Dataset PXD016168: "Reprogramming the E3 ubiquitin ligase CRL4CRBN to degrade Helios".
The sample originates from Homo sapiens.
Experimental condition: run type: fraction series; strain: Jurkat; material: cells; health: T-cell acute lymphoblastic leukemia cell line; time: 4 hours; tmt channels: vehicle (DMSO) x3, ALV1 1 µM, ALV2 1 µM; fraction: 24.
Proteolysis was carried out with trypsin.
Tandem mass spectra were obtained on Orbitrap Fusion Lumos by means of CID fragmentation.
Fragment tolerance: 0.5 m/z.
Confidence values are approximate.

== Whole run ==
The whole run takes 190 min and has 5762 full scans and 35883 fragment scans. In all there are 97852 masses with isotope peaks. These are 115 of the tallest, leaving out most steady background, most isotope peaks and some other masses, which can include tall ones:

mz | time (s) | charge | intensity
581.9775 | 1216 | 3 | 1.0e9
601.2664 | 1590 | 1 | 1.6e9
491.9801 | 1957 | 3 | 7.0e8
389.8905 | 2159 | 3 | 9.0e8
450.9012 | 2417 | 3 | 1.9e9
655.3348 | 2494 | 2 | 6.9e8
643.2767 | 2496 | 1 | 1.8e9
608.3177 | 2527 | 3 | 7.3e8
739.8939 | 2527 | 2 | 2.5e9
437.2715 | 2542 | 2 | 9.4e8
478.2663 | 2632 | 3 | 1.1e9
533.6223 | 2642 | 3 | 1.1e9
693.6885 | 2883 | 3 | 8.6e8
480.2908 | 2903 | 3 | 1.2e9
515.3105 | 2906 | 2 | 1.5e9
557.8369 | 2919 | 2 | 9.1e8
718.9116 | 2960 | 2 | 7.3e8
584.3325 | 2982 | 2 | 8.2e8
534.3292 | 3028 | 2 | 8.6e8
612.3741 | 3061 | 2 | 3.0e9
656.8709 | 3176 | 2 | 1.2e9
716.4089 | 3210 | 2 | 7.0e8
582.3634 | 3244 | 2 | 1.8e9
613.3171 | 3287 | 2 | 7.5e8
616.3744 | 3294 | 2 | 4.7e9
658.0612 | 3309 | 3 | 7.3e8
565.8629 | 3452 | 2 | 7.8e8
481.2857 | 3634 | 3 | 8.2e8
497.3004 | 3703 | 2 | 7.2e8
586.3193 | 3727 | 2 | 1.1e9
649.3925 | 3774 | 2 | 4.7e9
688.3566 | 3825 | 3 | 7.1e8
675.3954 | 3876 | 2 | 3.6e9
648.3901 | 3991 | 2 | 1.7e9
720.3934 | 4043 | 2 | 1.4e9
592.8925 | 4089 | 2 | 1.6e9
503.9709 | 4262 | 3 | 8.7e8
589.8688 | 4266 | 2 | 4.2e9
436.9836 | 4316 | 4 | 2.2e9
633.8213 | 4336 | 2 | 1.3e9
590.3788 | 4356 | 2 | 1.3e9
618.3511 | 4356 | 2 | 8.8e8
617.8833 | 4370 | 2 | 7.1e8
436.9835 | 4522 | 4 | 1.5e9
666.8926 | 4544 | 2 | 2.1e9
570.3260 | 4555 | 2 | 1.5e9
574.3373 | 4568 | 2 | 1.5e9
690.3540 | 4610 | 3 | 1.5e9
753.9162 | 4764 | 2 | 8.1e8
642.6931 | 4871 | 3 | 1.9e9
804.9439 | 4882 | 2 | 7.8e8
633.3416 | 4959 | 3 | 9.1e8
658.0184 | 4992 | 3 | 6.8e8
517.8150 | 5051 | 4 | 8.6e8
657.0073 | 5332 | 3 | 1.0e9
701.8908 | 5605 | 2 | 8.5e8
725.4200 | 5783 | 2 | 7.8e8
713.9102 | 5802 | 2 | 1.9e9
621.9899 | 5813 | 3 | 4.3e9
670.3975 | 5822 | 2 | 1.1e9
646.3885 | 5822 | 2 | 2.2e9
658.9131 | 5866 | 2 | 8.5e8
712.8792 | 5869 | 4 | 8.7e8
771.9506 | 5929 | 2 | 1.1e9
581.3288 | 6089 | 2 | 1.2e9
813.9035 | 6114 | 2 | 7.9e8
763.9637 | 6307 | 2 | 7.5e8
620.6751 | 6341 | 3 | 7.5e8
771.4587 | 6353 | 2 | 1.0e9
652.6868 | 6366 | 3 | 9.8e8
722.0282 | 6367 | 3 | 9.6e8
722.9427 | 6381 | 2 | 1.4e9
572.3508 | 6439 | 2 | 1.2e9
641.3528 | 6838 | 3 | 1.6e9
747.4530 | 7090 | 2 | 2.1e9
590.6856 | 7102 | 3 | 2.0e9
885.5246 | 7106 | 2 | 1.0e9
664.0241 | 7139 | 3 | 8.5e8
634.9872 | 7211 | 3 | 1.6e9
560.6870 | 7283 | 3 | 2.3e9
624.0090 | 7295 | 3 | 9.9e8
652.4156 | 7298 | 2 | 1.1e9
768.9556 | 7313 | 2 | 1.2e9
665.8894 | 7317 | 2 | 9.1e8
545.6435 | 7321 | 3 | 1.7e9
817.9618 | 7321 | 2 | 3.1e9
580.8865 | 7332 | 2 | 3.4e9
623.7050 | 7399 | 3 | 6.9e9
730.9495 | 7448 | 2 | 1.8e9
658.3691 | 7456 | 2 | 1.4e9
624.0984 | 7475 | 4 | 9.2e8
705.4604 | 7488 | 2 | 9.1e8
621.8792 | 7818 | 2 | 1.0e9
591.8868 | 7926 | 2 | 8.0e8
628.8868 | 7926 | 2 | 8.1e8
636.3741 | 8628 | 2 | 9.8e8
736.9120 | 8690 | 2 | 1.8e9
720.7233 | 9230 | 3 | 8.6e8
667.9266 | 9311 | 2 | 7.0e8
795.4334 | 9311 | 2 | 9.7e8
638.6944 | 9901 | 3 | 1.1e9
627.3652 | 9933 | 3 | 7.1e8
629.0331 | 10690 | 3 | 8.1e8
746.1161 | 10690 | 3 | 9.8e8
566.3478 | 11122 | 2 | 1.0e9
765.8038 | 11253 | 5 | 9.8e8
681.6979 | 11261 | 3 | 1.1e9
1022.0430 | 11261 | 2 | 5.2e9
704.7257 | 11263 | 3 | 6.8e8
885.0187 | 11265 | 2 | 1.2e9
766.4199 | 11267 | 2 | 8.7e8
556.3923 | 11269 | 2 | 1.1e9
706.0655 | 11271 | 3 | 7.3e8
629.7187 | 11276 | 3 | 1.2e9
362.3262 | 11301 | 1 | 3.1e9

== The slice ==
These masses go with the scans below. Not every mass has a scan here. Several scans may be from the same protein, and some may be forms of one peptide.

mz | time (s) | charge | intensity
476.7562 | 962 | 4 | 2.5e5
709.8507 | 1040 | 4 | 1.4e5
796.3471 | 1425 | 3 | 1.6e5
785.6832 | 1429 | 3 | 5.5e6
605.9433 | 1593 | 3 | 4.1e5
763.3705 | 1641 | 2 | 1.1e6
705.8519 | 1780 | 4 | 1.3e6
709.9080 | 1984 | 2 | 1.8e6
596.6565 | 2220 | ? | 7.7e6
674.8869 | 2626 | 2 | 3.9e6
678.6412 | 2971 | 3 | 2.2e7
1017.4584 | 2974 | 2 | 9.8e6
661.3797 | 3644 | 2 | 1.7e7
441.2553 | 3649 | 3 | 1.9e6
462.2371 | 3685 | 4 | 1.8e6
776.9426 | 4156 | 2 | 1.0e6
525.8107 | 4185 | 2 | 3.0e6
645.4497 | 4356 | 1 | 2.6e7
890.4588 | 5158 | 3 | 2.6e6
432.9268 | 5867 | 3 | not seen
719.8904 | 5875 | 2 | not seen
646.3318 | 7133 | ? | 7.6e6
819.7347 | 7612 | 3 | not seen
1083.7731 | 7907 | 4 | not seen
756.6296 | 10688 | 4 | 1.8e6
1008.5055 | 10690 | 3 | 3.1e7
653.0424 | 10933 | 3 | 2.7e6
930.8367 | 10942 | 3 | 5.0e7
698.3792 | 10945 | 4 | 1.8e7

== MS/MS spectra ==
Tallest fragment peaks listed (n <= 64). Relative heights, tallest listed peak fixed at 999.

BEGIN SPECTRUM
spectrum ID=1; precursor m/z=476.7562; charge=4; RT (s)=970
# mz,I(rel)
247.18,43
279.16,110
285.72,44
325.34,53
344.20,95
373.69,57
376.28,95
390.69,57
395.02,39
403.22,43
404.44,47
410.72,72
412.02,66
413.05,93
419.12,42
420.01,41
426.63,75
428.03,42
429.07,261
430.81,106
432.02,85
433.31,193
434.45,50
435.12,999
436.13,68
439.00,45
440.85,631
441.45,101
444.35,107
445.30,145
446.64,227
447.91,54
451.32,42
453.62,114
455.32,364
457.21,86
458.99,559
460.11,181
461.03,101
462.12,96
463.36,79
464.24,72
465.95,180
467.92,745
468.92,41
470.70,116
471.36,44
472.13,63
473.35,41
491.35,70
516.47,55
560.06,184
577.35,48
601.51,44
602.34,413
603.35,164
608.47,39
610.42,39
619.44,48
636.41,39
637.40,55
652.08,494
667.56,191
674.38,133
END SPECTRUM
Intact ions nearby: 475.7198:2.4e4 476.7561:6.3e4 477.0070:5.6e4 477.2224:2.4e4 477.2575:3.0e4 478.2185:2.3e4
Proposed sequence: (tmt)-NEEPSSNHIPHGK(tmt) (prob. 0.99)
Protein: Protein GOLM2 (GOLM2, Q6P4E1)
Fragment matches:
435.12  y10+++
652.08  y10++
602.34  b3
455.32  b2-H2O
433.31  y2
667.56  y4
560.06  y8++
445.30  a2
344.20  b1
376.28  y1
434.45  y2 M+1

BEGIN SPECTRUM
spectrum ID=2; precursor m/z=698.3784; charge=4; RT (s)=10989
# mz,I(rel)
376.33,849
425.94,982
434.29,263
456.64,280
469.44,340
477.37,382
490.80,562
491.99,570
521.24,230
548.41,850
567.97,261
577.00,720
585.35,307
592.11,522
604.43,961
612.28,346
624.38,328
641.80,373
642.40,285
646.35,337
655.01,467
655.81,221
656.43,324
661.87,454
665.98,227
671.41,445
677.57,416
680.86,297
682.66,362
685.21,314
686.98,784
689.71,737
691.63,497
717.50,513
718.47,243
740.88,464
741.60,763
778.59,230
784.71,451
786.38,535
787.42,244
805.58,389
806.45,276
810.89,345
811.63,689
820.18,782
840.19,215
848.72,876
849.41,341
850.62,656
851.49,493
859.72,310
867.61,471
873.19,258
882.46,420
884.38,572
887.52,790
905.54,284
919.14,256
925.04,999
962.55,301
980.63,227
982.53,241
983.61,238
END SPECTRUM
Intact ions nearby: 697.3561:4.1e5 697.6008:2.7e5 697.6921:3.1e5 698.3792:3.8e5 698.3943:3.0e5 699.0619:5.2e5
Proposed sequence: (tmt)-GPLLEDGALSQAVSAGASSPEFTK(tmt) (prob. 0.99)
Protein: Protein FAM98A (FAM98A, Q8NCA5)
Fragment matches:
848.72  y15++ or b16++
376.33  y1
820.18  b15++
850.62  y5
884.38  b17++
691.63  b12++
740.88  y13++ or b13++
784.71  b14++
477.37  y2
469.44  a3 or y6++
624.38  y3
982.53  b8

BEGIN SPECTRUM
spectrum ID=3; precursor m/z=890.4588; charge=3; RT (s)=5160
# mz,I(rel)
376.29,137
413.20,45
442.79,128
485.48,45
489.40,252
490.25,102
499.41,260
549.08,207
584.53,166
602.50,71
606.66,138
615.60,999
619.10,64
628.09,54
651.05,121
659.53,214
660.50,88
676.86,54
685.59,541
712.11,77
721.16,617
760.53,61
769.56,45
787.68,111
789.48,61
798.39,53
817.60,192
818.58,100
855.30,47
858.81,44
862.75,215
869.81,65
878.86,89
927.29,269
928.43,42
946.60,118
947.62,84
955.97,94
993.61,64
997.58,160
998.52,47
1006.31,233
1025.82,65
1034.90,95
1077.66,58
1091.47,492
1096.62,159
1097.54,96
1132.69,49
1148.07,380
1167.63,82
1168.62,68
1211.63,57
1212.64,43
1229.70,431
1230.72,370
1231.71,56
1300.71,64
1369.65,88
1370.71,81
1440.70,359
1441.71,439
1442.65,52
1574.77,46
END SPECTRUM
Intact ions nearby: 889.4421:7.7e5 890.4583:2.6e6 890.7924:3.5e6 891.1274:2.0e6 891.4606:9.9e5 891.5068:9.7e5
Proposed sequence: (tmt)-HC(cam)DQNLVASDAPGEEGTGILK(tmt) (prob. 0.99)
Protein: Myb/SANT-like DNA-binding domain-containing protein 7 (MSANTD7, A0A1W2PQ72)
Fragment matches:
615.60  y10++
721.16  b11++
685.59  b10++
1091.47  b19++
1229.70  y10
1230.72  y10 M+1
1440.70  b11
927.29  b15++
499.41  b6++
489.40  y2
1006.31  b17++ or y18-NH3++
862.75  b14++
659.53  y4
549.08  b7++
817.60  y6
584.53  b8++ or y3-H2O
997.58  b6
1096.62  b7
376.29  y1
442.79  b5++
651.05  y11++
946.60  y7
787.68  y14++
490.25  y2 M+1
818.58  y6 M+1
1097.54  b7 M+1
1034.90  b18++
1369.65  b10
660.50  y4 M+1
947.62  y7 M+1
1167.63  b8
1370.71  b10 M+1
602.50  y3
1168.62  b8 M+1
1300.71  y11
760.53  y5
1211.63  y10-H2O
628.09  b9++
1132.69  y9
998.52  b6 M+1
769.56  b12++
1212.64  y10-H2O M+1

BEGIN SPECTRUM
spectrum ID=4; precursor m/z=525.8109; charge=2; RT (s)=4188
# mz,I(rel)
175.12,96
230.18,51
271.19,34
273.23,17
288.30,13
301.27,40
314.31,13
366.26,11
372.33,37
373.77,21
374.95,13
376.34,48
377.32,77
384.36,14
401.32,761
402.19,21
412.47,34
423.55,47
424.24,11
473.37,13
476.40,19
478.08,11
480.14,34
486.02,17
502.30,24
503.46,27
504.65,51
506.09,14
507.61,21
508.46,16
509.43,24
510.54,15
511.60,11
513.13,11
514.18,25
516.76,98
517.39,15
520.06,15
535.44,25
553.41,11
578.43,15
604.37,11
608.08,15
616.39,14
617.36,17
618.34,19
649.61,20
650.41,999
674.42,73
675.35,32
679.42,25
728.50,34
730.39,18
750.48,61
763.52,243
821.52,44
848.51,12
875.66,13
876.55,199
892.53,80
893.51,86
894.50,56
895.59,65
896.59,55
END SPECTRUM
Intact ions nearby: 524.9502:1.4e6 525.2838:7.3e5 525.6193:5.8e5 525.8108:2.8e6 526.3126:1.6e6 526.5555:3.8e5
Proposed sequence: (tmt)-AAYDILR (prob. 0.99)
Protein: XIAP-associated factor 1 (XAF1, Q6GPH4)
Fragment matches:
650.41  b4
401.32  y3
763.52  b5
876.55  b6
516.76  precursor-H2O++
175.12  y1
750.48  y6
301.27  b1
372.33  b2
271.19  y2-NH3
535.44  b3
679.42  y5
402.19  y3 M+1

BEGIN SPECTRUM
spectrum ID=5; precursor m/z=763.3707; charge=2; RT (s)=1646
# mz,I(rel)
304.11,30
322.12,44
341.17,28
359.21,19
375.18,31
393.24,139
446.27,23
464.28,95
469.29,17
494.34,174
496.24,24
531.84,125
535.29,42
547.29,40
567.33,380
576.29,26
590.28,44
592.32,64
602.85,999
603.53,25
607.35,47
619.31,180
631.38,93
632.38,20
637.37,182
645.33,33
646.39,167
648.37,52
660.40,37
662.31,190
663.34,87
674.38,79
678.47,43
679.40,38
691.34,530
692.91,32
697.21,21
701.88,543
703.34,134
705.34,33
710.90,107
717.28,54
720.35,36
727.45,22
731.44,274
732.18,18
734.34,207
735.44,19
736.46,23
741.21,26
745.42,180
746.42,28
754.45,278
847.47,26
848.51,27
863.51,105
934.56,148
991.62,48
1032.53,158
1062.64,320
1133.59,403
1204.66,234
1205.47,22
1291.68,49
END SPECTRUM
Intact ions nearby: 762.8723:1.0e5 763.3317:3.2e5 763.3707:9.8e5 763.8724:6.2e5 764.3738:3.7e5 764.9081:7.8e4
Proposed sequence: (tmt)-YTPSGQAGAAASES (prob. 0.99)
Protein: Fructose-bisphosphate aldolase A (ALDOA, P04075)
Fragment matches:
1133.59  y13
1062.64  b9
754.45  precursor-H2O++
1204.66  b11
494.34  b2
1032.53  y12
934.56  b7
393.24  y4 or b1
863.51  b6
464.28  y5
663.34  y8
592.32  y7
1291.68  b12
991.62  b8
322.12  y3
678.47  b4
535.29  y6
660.40  b4-H2O
645.33  y8-H2O
375.18  y4-H2O
304.11  y3-H2O
848.51  y10
446.27  y5-H2O
1205.47  b11 M+1

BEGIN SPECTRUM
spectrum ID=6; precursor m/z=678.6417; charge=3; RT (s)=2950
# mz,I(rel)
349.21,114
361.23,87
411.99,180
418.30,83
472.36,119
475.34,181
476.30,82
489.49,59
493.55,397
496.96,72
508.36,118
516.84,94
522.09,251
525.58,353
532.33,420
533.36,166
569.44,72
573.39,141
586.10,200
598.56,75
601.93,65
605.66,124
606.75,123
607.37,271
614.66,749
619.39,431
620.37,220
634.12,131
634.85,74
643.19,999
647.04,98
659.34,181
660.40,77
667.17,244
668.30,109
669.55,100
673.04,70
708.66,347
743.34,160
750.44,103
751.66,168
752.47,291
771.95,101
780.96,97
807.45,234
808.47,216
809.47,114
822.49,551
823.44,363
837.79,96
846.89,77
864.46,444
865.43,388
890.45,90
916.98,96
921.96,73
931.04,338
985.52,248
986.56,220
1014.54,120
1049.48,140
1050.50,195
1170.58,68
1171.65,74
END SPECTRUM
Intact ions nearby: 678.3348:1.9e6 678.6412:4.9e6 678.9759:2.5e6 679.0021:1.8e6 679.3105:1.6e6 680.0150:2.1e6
Proposed sequence: (tmt)-GGGGSGGYYGQGGMSGGGWR (prob. 0.99)
Protein: Heterogeneous nuclear ribonucleoprotein H3 (HNRNPH3, P31942)
Fragment matches:
643.19  b13++
614.66  b12++
822.49  b8
864.46  y9
619.39  y6
532.33  y5
493.55  b9++
823.44  b8 M+1
525.58  y11++
708.66  b14++
522.09  b10++
985.52  b9
807.45  y8
620.37  y6 M+1
586.10  b11++
475.34  y4
659.34  b7
533.36  y5 M+1
1049.48  y11
634.12  b13-H2O++
750.44  y7
361.23  y2
418.30  y3
660.40  b7 M+1
496.96  y10++
673.04  precursor-H2O+++
1170.58  b11

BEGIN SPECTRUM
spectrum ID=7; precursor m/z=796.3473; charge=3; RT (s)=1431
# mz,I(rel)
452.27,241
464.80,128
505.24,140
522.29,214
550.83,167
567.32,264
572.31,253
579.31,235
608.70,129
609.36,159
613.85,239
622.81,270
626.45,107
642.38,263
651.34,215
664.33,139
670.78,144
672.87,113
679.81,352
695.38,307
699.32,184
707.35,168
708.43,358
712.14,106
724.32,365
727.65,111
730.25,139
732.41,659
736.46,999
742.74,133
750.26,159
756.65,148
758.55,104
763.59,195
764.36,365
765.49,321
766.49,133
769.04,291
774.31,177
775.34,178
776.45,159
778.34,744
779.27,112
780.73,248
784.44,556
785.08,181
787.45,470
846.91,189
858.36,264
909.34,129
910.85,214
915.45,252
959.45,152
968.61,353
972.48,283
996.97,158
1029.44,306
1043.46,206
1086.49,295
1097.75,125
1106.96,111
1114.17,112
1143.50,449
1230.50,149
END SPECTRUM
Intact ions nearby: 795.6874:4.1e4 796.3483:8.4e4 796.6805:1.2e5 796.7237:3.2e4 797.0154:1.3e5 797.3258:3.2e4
Proposed sequence: (tmt)-HQGGW(diox)TDGGSGGGGGYQDGGYR (prob. 0.85)
Protein: Protein FAM98A (FAM98A, Q8NCA5)
Fragment matches:
1143.50  y12
708.43  b13++
968.61  b18++
679.81  b12++
695.38  y6
1029.44  y10
1086.49  y11
972.48  y9
622.81  b10++
567.32  y5
858.36  y7
572.31  y12++
915.45  y8
452.27  y4
579.31  b9++
651.34  b11++
522.29  b7++
910.85  b17++
1043.46  b7
846.91  b16++
550.83  b8++
609.36  b4
996.97  b19++
959.45  b18-H2O++
1230.50  y13
730.25  y16++
464.80  b6++
672.87  y15++
1106.96  b21++

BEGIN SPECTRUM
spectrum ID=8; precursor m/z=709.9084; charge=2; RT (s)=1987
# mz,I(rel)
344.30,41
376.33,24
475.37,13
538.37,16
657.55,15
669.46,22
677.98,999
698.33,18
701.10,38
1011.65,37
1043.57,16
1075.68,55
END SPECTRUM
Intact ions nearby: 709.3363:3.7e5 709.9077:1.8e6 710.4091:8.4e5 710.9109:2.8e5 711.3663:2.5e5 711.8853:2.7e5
Proposed sequence: (tmt)-NPQEM(ox)VVK(tmt) (prob. 0.90)
Protein: Activating signal cointegrator 1 (TRIP4, Q15650)
Fragment matches:
1075.68  y7
344.30  b1
701.10  precursor-H2O++
376.33  y1
698.33  b4
1043.57  b7
475.37  y2

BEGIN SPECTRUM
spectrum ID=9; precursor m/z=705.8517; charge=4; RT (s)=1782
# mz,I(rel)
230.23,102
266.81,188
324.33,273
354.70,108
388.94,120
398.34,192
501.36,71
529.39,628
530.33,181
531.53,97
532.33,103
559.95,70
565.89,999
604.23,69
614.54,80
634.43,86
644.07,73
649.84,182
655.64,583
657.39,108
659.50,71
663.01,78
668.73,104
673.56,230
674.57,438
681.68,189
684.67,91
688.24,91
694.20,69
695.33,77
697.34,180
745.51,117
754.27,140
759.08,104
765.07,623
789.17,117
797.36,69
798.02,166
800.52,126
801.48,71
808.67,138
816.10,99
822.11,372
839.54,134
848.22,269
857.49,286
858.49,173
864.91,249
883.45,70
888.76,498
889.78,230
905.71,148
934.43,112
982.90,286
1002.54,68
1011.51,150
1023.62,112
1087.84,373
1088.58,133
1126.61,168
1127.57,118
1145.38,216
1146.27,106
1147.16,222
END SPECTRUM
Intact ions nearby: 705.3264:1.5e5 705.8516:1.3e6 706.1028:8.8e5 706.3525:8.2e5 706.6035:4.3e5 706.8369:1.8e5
Proposed sequence: (tmt)-PAMPSSGPGDTSSSAAEREEDRK(tmt) (prob. 0.99)
Protein: DNA (cytosine-5)-methyltransferase 3A (DNMT3A, Q9Y6K1)
Fragment matches:
565.89  y13+++
529.39  b3
765.07  y20+++
655.64  y16+++
674.57  y17+++
1087.84  b20++
982.90  y16++
857.49  b7
324.33  y3++
848.22  y13++
1145.38  b21++
398.34  b2
266.81  y2++
530.33  b3 M+1
858.49  b7 M+1
1126.61  b10
1011.51  b9
905.71  y14++ or y5
754.27  y11++
808.67  y21+++
800.52  b6
388.94  y4++
1127.57  b10 M+1
934.43  y15++
532.33  y2 or y12+++
816.10  b16++ or b22+++
614.54  b11++
695.33  b5-H2O
801.48  b6 M+1
501.36  a3
604.23  y14+++
797.36  y12++

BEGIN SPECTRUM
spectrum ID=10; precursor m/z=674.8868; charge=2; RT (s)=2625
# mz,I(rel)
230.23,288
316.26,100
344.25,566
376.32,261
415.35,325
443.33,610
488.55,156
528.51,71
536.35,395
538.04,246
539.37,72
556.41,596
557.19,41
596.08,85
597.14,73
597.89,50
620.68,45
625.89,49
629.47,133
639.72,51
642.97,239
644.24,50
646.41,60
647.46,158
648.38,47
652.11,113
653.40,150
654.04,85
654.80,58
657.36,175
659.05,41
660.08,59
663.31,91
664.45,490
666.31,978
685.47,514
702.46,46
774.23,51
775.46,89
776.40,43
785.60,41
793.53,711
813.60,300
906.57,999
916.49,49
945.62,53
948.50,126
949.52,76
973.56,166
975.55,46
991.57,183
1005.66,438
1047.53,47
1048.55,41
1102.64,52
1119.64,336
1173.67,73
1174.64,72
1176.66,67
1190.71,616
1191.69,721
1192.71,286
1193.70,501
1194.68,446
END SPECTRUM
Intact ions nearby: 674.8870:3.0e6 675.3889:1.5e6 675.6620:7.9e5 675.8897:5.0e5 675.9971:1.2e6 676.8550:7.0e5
Proposed sequence: (tmt)-NVLEQC(cam)K(tmt) (prob. 0.99)
Protein: SH3 domain and tetratricopeptide repeat-containing protein 1 (SH3TC1, Q8TE82)
Fragment matches:
906.57  y5
666.31  precursor-H2O++
793.53  y4
443.33  b2
556.41  b3
344.25  b1
685.47  b4
664.45  y3
1005.66  y6
536.35  y2
415.35  a2
813.60  b5
376.32  y1
973.56  b6
647.46  y3-NH3
316.26  a1
775.46  y4-H2O
539.37  b3-NH3
528.51  a3
646.41  y3-H2O
945.62  a6
648.38  y3-NH3 M+1
785.60  a5

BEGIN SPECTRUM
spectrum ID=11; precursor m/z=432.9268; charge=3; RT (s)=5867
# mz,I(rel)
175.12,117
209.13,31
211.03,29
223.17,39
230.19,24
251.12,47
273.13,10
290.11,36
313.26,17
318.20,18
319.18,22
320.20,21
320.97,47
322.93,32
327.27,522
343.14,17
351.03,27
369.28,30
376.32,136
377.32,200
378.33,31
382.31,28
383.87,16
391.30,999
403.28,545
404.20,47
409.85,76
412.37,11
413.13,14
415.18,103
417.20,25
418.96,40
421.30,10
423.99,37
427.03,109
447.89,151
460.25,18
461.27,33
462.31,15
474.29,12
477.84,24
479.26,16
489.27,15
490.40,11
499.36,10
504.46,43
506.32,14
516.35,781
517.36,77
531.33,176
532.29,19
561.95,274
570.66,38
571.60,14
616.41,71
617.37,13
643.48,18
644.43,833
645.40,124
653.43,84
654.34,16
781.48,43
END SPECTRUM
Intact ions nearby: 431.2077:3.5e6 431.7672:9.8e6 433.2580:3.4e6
Proposed sequence: (tmt)-IMGIHIIDR (prob. 0.99)
Protein: Nuclear receptor coactivator 1 (NCOA1, Q15788)
Fragment matches:
391.30  b5++
644.43  b4
516.35  y4
403.28  y3
327.27  y5++
561.95  b8++
531.33  b3
447.89  b6++
645.40  b4 M+1
175.12  y1
427.03  precursor-H2O+++
653.43  y5
517.36  y4 M+1
404.20  y3 M+1
504.46  b7++
781.48  b5
290.11  y2
322.93  b4++
477.84  y8++
532.29  b3 M+1
654.34  y5 M+1

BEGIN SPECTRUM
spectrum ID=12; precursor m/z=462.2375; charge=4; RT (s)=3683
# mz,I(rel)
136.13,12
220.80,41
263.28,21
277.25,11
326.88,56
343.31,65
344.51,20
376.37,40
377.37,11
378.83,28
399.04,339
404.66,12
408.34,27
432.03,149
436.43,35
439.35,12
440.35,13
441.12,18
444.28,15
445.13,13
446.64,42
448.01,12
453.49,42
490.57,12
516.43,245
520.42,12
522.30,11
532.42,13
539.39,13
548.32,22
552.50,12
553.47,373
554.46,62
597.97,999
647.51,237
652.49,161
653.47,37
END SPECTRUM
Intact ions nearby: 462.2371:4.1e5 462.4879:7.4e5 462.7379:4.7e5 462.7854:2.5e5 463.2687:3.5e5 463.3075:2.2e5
Proposed sequence: (tmt)-LPLVYC(cam)DYHGHSR (prob. 0.99)
Protein: Cytosolic carboxypeptidase 1 (AGTPBP1, Q9UPW5)
Fragment matches:
597.97  y9++
553.47  b3
399.04  y3 or y9+++
516.43  y8++
647.51  y10++
652.49  b4
432.03  y10+++
343.31  b1
554.46  b3 M+1
653.47  b4 M+1
436.43  y7++
378.83  y6++

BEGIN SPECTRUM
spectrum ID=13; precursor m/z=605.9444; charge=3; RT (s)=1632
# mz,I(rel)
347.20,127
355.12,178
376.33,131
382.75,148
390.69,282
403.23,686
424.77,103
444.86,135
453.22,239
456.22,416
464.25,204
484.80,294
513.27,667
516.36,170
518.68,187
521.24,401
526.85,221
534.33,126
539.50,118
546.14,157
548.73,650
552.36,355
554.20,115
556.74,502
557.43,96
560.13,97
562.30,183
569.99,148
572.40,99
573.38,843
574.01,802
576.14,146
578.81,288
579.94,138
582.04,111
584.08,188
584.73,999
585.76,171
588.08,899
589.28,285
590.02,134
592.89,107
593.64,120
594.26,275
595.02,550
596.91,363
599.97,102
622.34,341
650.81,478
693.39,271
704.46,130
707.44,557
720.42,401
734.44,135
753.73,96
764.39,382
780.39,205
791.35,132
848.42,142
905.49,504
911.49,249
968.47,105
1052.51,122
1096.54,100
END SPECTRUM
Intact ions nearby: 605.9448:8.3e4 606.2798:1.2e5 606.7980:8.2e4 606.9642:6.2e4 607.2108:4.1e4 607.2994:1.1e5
Proposed sequence: (tmt)-MGQM(diox)AMGGAM(ox)GINNR (prob. 0.75); else (tmt)-M(diox)GQMAMGGAM(ox)GINNR (prob. 0.10)
These differ only in where the modification sits.
Protein: Non-POU domain-containing octamer-binding protein (NONO, Q15233)
Fragment matches for the leading candidate:
573.38  y5
403.23  y3
513.27  b8++
548.73  b9++
707.44  b12++
905.49  y9
650.81  b11++
720.42  y6
764.39  b13++
622.34  b10++
484.80  b7++
911.49  b6
453.22  y9++
780.39  b5
516.36  y4
848.42  y8
791.35  y7
554.20  y11++
968.47  b7
424.77  y8++
1096.54  b9

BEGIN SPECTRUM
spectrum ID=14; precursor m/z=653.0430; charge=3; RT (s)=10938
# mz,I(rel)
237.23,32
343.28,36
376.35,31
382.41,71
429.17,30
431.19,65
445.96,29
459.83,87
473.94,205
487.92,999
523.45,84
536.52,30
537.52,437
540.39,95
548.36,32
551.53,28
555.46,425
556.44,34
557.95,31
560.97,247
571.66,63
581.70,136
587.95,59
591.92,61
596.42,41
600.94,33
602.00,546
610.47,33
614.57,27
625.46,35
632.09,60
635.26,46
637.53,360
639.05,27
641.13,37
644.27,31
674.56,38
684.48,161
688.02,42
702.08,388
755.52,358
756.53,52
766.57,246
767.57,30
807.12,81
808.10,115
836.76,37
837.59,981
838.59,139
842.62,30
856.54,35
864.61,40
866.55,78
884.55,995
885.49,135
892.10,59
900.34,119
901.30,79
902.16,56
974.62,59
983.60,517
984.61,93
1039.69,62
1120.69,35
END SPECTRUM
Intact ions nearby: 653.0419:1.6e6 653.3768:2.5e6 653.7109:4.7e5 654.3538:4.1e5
Proposed sequence: (tmt)-FYLLAHVEAEPLVAR (prob. 0.99)
Protein: Kelch-like protein 21 (KLHL21, Q9UJP4)
Fragment matches:
487.92  b6++
884.55  y8
837.59  b5
602.00  b8++
983.60  y9
537.52  b7++
555.46  y5
702.08  b10++
637.53  b9++
755.52  y7
560.97  y10++
766.57  b4
684.48  y6
838.59  b5 M+1
885.49  y8 M+1
540.39  b2
984.61  y9 M+1
807.12  b12++
866.55  y8-H2O
892.10  b14++
974.62  b6
756.53  y7 M+1
596.42  y11++
625.46  a3
856.54  b13++
1120.69  y10
556.44  y5 M+1
767.57  b4 M+1

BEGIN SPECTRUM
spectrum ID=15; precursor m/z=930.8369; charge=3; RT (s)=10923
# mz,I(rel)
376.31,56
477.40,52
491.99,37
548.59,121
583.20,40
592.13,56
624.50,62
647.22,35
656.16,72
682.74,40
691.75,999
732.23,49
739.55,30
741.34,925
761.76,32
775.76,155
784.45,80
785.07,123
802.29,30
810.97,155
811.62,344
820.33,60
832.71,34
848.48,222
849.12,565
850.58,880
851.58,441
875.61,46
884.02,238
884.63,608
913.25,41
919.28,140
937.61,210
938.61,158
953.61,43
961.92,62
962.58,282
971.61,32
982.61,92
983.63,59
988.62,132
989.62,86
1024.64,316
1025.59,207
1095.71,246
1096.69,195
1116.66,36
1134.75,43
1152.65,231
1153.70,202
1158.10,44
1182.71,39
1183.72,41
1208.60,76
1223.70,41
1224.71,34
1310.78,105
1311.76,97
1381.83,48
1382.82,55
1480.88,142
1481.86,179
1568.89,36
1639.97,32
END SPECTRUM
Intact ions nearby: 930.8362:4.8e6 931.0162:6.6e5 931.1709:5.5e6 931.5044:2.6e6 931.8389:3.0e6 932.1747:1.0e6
The same neutral mass as scan 2, in a different charge state. The peaks in common include that scan's b8, b12++, b14++, b17++, y1, y2, y3 and y5.
Proposed sequence: (tmt)-GPLLEDGALSQAVSAGASSPEFTK(tmt) (prob. 0.99)
Protein: Protein FAM98A (FAM98A, Q8NCA5)
Fragment matches:
691.75  b12++
741.34  b13++ or y13++
850.58  y5
851.58  y5 M+1
1024.64  y7
1095.71  y8 or b9
884.02  b17++
1152.65  y9
848.48  y15++ or b16++
937.61  y6
1025.59  y7 M+1
1153.70  y9 M+1
938.61  y6 M+1
775.76  b14-H2O++
810.97  b15-H2O++
1480.88  y13 or b13
548.59  y8++ or b9++
1310.78  y11 or b11
982.61  b8
784.45  b14++
624.50  y3
983.63  b8 M+1
376.31  y1
477.40  y2
1381.83  b12
1134.75  y9-H2O
1223.70  y10
1182.71  b10
1224.71  y10 M+1
739.55  b5

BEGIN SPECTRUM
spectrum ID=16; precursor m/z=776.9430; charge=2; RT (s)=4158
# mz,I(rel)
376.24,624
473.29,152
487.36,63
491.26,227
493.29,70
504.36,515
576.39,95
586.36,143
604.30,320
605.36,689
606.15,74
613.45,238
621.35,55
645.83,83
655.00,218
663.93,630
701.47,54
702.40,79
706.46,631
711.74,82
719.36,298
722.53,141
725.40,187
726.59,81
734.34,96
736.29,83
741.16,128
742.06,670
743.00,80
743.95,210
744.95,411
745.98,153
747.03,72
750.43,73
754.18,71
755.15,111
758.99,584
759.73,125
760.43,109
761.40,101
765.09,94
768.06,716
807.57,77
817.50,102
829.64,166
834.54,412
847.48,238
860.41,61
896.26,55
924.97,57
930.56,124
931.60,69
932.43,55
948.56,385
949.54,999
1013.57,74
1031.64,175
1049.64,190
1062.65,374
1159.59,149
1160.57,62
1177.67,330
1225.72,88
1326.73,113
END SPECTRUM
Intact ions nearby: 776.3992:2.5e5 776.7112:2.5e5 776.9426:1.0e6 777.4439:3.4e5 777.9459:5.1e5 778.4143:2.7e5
Proposed sequence: LITYLDQTTQK(tmt) (prob. 0.99)
Protein: Cullin-4B (CUL4B, Q13620)
Fragment matches:
949.54  y6
768.06  precursor-H2O++
605.36  y3
706.46  y4
663.93  y9++
376.24  y1
504.36  y2
834.54  y5
948.56  b8
1062.65  y7
1177.67  b10
604.30  b5
719.36  b6
847.48  b7
613.45  y8++
491.26  b4
655.00  y9-H2O++
1049.64  b9
1031.64  b9-H2O
473.29  b4-H2O
1159.59  b10-H2O
586.36  b5-H2O
930.56  b8-H2O
1326.73  y9
817.50  y5-NH3
576.39  a5
1225.72  y8
702.40  b6-NH3
487.36  y2-NH3
701.47  b6-H2O

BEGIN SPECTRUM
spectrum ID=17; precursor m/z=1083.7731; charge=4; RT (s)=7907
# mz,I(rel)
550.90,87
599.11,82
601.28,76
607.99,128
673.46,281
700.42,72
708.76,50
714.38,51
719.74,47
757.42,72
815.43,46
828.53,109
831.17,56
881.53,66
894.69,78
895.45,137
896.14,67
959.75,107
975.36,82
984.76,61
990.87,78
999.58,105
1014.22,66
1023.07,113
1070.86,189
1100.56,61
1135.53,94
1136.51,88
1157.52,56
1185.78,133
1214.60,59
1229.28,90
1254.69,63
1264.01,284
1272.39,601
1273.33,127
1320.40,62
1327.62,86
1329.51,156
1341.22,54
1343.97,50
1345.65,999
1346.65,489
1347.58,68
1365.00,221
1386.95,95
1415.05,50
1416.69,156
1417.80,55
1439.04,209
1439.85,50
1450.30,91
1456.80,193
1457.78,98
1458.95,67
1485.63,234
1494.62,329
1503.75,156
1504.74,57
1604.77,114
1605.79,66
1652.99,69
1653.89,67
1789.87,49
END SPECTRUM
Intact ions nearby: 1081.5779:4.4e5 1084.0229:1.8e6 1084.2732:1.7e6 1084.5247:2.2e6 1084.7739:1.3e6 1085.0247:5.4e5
Proposed sequence: (tmt)-EVGGQGAGNTGGLEPVHPASLPDSSLATSAPLC(cam)C(cam)TLC(cam)HER (prob. 0.99)
Protein: Interferon regulatory factor 2-binding protein 2 (IRF2BP2, Q7Z5L9)
Fragment matches:
1345.65  y10
1272.39  y23++
1346.65  y10 M+1
1494.62  b30++
673.46  y10++
1365.00  b27++
1439.04  y26++
1456.80  b14
1070.86  b21-H2O++
1329.51  b26++
1503.75  y12
1416.69  y11
1185.78  b23++
607.99  b12++
1604.77  y13
1023.07  b20++
828.53  b7
959.75  y26+++
999.58  b9
1457.78  b14 M+1
1386.95  b39+++
1135.53  y8
1229.28  b24++
550.90  b10++
1327.62  y10-H2O or b13
975.36  y7
601.28  y4
700.42  b5
757.42  b6
1652.99  b16
1653.89  b16 M+1
1605.79  y13 M+1
1014.22  b20-H2O++
1320.40  b26-H2O++
1100.56  b10
1504.74  y12 M+1
1157.52  b11
1417.80  y11 M+1
714.38  y5
1789.87  b17
815.43  y6

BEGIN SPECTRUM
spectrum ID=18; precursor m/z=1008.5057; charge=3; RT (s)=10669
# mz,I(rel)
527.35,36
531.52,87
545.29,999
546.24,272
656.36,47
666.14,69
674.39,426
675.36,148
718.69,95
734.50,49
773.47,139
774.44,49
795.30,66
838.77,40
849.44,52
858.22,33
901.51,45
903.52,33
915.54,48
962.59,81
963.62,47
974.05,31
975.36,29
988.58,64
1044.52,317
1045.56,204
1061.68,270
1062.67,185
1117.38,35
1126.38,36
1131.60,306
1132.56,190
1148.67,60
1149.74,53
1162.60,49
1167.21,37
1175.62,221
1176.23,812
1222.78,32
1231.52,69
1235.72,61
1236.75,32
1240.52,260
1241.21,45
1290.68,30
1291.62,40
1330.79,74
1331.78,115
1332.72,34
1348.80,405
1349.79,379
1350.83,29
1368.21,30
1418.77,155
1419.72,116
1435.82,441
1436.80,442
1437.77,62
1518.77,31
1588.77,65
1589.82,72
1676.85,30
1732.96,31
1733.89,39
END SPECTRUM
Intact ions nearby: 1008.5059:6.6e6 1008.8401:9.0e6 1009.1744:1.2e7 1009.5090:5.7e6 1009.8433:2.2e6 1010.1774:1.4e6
Proposed sequence: (tmt)-QNYVDLVSSLSPSLESSSQVEPGTDR (prob. 0.99)
Protein: Enoyl-CoA delta isomerase 2 (ECI2, O75521)
Fragment matches:
545.29  y5
1436.80  b11 M+1
1435.82  b11
674.39  y6
1348.80  b10
1349.79  b10 M+1
1131.60  b8-NH3
546.24  y5 M+1
1061.68  b7
1240.52  b21++
1175.62  b20++
1132.56  b8-NH3 M+1
1062.67  b7 M+1
1418.77  b11-NH3
675.36  y6 M+1
773.47  y7
1419.72  b11-NH3 M+1
1331.78  b10-NH3
718.69  b11++
531.52  b7++
962.59  b6
1330.79  b10-H2O
1589.82  y15 M+1
1588.77  y15
988.58  y9
1235.72  b9
1148.67  b8
1149.74  b8 M+1
849.44  b5
734.50  b4
774.44  y7 M+1
1162.60  y11
963.62  b6 M+1
656.36  y6-H2O
901.51  y8
1291.62  y12
1733.89  b14 M+1
1126.38  b19++
527.35  y5-H2O
1332.72  b10-NH3 M+1
858.22  b14-H2O++
1236.75  b9 M+1
1732.96  b14

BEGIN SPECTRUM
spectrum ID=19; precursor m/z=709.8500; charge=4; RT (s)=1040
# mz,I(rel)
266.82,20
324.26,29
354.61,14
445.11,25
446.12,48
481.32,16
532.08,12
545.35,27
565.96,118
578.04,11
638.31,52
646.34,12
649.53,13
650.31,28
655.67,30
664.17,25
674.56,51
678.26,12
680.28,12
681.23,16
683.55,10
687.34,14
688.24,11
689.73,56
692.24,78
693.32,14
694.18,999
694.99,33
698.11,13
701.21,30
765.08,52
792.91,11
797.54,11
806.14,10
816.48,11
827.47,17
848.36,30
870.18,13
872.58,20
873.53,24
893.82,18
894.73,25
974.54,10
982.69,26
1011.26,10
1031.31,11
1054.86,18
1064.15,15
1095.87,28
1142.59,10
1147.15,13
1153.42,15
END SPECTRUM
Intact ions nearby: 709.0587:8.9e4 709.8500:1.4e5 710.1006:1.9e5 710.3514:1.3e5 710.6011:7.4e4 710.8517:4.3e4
Relative to scan 9, the neutral mass is about 15.99 Da heavier. The peaks in common include scan 9's y2++, y3++, y13+++, y16++, y16+++ and y17+++. Shifted by that mass: scan 9's b3 to 545.35, b7 to 873.53.
Proposed sequence: (tmt)-PAM(ox)PSSGPGDTSSSAAEREEDRK(tmt) (prob. 0.99)
Protein: DNA (cytosine-5)-methyltransferase 3A (DNMT3A, Q9Y6K1)
Fragment matches:
565.96  y13+++
674.56  y17+++
655.67  y16+++
324.26  y3++
545.35  b3
982.69  y16++
873.53  b7
266.82  y2++

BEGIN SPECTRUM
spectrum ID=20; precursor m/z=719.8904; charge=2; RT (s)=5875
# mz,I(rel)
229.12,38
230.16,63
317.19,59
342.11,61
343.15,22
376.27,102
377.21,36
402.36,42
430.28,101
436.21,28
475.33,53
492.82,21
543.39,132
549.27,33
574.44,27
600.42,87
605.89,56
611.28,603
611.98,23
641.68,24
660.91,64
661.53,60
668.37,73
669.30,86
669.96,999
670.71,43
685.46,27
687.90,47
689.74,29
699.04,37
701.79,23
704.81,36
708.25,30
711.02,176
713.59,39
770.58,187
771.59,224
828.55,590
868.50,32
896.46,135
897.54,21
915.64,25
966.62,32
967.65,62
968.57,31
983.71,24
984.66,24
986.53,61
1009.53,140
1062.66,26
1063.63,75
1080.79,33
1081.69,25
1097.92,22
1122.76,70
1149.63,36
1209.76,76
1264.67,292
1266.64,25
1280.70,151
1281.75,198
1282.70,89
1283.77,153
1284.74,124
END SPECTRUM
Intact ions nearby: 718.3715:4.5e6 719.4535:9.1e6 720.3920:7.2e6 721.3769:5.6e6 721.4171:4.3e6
Proposed sequence: (tmt)-SILGIDSAYDR (prob. 0.99)
Protein: UDP-glucose:glycoprotein glucosyltransferase 1 (UGGT1, Q9NYU2)
Fragment matches:
611.28  y5
828.55  b6
1264.67  b10
711.02  precursor-H2O++
1009.53  y9
896.46  y8
543.39  b3
430.28  b2
600.42  b4
986.53  b8
317.19  b1
402.36  a2
713.59  b5
1149.63  b9
708.25  y6-H2O
436.21  y3-NH3
915.64  b7

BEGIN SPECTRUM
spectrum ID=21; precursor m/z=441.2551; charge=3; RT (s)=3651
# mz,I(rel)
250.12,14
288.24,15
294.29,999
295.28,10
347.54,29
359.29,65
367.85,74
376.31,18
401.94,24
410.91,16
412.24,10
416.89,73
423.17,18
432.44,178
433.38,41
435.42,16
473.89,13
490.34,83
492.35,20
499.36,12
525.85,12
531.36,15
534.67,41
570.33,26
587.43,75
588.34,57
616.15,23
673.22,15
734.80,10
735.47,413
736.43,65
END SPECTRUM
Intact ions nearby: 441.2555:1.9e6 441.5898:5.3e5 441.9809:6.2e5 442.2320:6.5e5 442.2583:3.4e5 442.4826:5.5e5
Proposed sequence: (tmt)-GDVSFPGGK(tmt) (prob. 0.99)
Protein: Mitochondrial coenzyme A diphosphatase NUDT8 (NUDT8, Q8WV74)
Fragment matches:
294.29  y4++
735.47  b5
490.34  y3
587.43  y4
367.85  y5++
416.89  b6++
736.43  b5 M+1

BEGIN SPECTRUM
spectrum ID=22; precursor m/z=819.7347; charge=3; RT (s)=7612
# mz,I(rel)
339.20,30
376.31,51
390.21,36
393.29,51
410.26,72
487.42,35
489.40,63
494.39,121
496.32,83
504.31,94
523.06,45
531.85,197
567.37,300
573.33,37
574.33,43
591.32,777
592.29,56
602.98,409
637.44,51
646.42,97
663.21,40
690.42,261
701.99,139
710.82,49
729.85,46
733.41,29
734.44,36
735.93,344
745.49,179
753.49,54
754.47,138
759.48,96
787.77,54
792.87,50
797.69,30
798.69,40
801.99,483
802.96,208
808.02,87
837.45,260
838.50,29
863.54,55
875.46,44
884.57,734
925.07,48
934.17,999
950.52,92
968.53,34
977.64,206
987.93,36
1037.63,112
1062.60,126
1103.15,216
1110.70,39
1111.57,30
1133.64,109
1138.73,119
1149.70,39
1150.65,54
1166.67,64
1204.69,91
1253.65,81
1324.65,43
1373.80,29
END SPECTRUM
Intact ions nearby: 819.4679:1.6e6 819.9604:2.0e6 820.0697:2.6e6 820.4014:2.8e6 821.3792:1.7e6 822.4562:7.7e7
Compared with scan 5, this peptide measures about 931.46 Da heavier. Recurring here: that scan's b2, b6, b9 and b11. Moved by the same mass: scan 5's y3 to 1253.65 (y11 here).
Proposed sequence: (tmt)-YTPSGQAGAAASESLFVSNHAY (prob. 0.99)
Protein: Fructose-bisphosphate aldolase A (ALDOA, P04075)
Fragment matches:
934.17  y19++ or b17++
591.32  y5
884.57  b16++
801.99  b15-H2O++
602.98  b11++
567.37  b10++
690.42  y6
837.45  y7
1103.15  b20++
977.64  b18++
531.85  b9++
745.49  b14-H2O++
701.99  b13-H2O++
754.47  b14++
1062.60  b9
494.39  b2
1138.73  b21++
1037.63  y9
1133.64  b10
646.42  b12++
504.31  y4
950.52  y8
1204.69  b11
496.32  b8++
1253.65  y11
1166.67  y10
592.29  y5 M+1
863.54  b6
753.49  y15-H2O++
393.29  b1
637.44  b12-H2O++
710.82  b13++
875.46  b16-H2O++
1324.65  y12
390.21  y3
968.53  b18-H2O++
838.50  y7 M+1

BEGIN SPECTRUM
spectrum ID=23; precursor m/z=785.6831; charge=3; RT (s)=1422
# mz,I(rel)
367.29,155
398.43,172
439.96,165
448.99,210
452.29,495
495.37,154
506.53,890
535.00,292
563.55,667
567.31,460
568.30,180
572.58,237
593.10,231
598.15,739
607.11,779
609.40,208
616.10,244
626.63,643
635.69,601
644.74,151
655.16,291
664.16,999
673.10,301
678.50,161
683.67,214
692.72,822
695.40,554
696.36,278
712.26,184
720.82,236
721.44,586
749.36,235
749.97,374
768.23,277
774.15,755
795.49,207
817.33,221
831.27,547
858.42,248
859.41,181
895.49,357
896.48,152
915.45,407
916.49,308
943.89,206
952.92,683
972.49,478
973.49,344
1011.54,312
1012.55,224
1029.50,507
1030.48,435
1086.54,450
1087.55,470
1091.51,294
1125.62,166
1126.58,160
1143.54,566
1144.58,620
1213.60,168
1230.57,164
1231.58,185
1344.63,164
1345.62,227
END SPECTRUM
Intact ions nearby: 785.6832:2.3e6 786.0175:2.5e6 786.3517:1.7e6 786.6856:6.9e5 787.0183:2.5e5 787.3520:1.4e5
Compared with scan 7, the neutral mass is about 31.99 Da lighter. Shared peaks include that scan's y8, y9, y10, y11, y12, y12++, y13 and y15++. Shifted by that mass, divided by the ion's charge: scan 7's b6++ to 448.99, b7 to 1011.54, b7++ to 506.53, b9++ to 563.55, b11++ to 635.69.
Proposed sequence: (tmt)-HQGGWTDGGSGGGGGYQDGGYR (prob. 0.99)
Protein: Protein FAM98A (FAM98A, Q8NCA5)
Fragment matches:
664.16  b12++
506.53  b7++
692.72  b13++
563.55  b9++
635.69  b11++
1143.54  y12
695.40  y6
831.27  b16++
1029.50  y10
452.29  y4
972.49  y9
567.31  y5
1086.54  y11
915.45  y8
973.49  y9 M+1
1011.54  b7
673.10  y15++
535.00  b8++ or y11-H2O++
696.36  y6 M+1
858.42  y7
616.10  y13++
572.58  y12++
720.82  b14++
749.36  b15++
1012.55  b7 M+1
448.99  b6++
609.40  b4
795.49  b5
568.30  y5 M+1
398.43  b5++
1125.62  b9
1344.63  y15
1230.57  y13
367.29  b1
495.37  b2
644.74  y14++

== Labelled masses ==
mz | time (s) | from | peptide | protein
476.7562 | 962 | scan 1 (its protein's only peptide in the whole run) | (tmt)-NEEPSSNHIPHGK(tmt) | GOLM2 (rests on one peptide)
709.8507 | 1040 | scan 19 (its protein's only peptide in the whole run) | (tmt)-PAM(ox)PSSGPGDTSSSAAEREEDRK(tmt) | DNMT3A (rests on one peptide)
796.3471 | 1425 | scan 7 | (tmt)-HQGGW(diox)TDGGSGGGGGYQDGGYR | FAM98A
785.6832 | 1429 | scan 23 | (tmt)-HQGGWTDGGSGGGGGYQDGGYR | FAM98A
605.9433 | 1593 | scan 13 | (tmt)-MGQM(diox)AMGGAM(ox)GINNR (site uncertain) | NONO
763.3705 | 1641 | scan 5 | (tmt)-YTPSGQAGAAASES | ALDOA
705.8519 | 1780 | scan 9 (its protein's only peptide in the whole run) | (tmt)-PAMPSSGPGDTSSSAAEREEDRK(tmt) | DNMT3A (rests on one peptide)
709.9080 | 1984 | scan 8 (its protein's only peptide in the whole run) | (tmt)-NPQEM(ox)VVK(tmt) | TRIP4 (rests on one peptide)
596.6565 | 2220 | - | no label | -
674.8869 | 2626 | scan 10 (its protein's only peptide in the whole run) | (tmt)-NVLEQC(cam)K(tmt) | SH3TC1 (rests on one peptide)
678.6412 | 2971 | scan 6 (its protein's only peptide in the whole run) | (tmt)-GGGGSGGYYGQGGMSGGGWR | HNRNPH3 (rests on one peptide)
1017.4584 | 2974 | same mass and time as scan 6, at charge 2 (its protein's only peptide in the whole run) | (tmt)-GGGGSGGYYGQGGMSGGGWR | HNRNPH3 (rests on one peptide)
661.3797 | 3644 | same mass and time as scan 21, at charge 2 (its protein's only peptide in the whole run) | (tmt)-GDVSFPGGK(tmt) | NUDT8 (rests on one peptide)
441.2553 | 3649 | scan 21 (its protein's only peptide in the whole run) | (tmt)-GDVSFPGGK(tmt) | NUDT8 (rests on one peptide)
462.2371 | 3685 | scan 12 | (tmt)-LPLVYC(cam)DYHGHSR | AGTPBP1
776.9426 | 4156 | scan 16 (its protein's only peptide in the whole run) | LITYLDQTTQK(tmt) | CUL4B (rests on one peptide)
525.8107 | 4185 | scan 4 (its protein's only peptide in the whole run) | (tmt)-AAYDILR | XAF1 (rests on one peptide)
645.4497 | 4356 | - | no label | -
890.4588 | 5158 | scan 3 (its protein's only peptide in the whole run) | (tmt)-HC(cam)DQNLVASDAPGEEGTGILK(tmt) | MSANTD7 (rests on one peptide)
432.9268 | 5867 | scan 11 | (tmt)-IMGIHIIDR | NCOA1
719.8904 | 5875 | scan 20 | (tmt)-SILGIDSAYDR | UGGT1
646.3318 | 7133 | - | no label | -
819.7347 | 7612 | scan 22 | (tmt)-YTPSGQAGAAASESLFVSNHAY | ALDOA
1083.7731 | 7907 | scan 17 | (tmt)-EVGGQGAGNTGGLEPVHPASLPDSSLATSAPLC(cam)C(cam)TLC(cam)HER | IRF2BP2
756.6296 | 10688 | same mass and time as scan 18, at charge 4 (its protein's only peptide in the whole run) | (tmt)-QNYVDLVSSLSPSLESSSQVEPGTDR | ECI2 (rests on one peptide)
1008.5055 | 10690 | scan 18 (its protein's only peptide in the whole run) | (tmt)-QNYVDLVSSLSPSLESSSQVEPGTDR | ECI2 (rests on one peptide)
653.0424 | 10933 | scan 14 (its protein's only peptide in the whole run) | (tmt)-FYLLAHVEAEPLVAR | KLHL21 (rests on one peptide)
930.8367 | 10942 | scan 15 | (tmt)-GPLLEDGALSQAVSAGASSPEFTK(tmt) | FAM98A
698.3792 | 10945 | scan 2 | (tmt)-GPLLEDGALSQAVSAGASSPEFTK(tmt) | FAM98A

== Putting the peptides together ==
- Scans 2, 7, 15 and 23: 2 peptides of Protein FAM98A (FAM98A, Q8NCA5). These scans cover residues 21-44 and 379-400 of its 518 residues.
- Scans 5 and 22: 2 peptides of Fructose-bisphosphate aldolase A (ALDOA, P04075). These scans cover residues 343-364 of its 364 residues.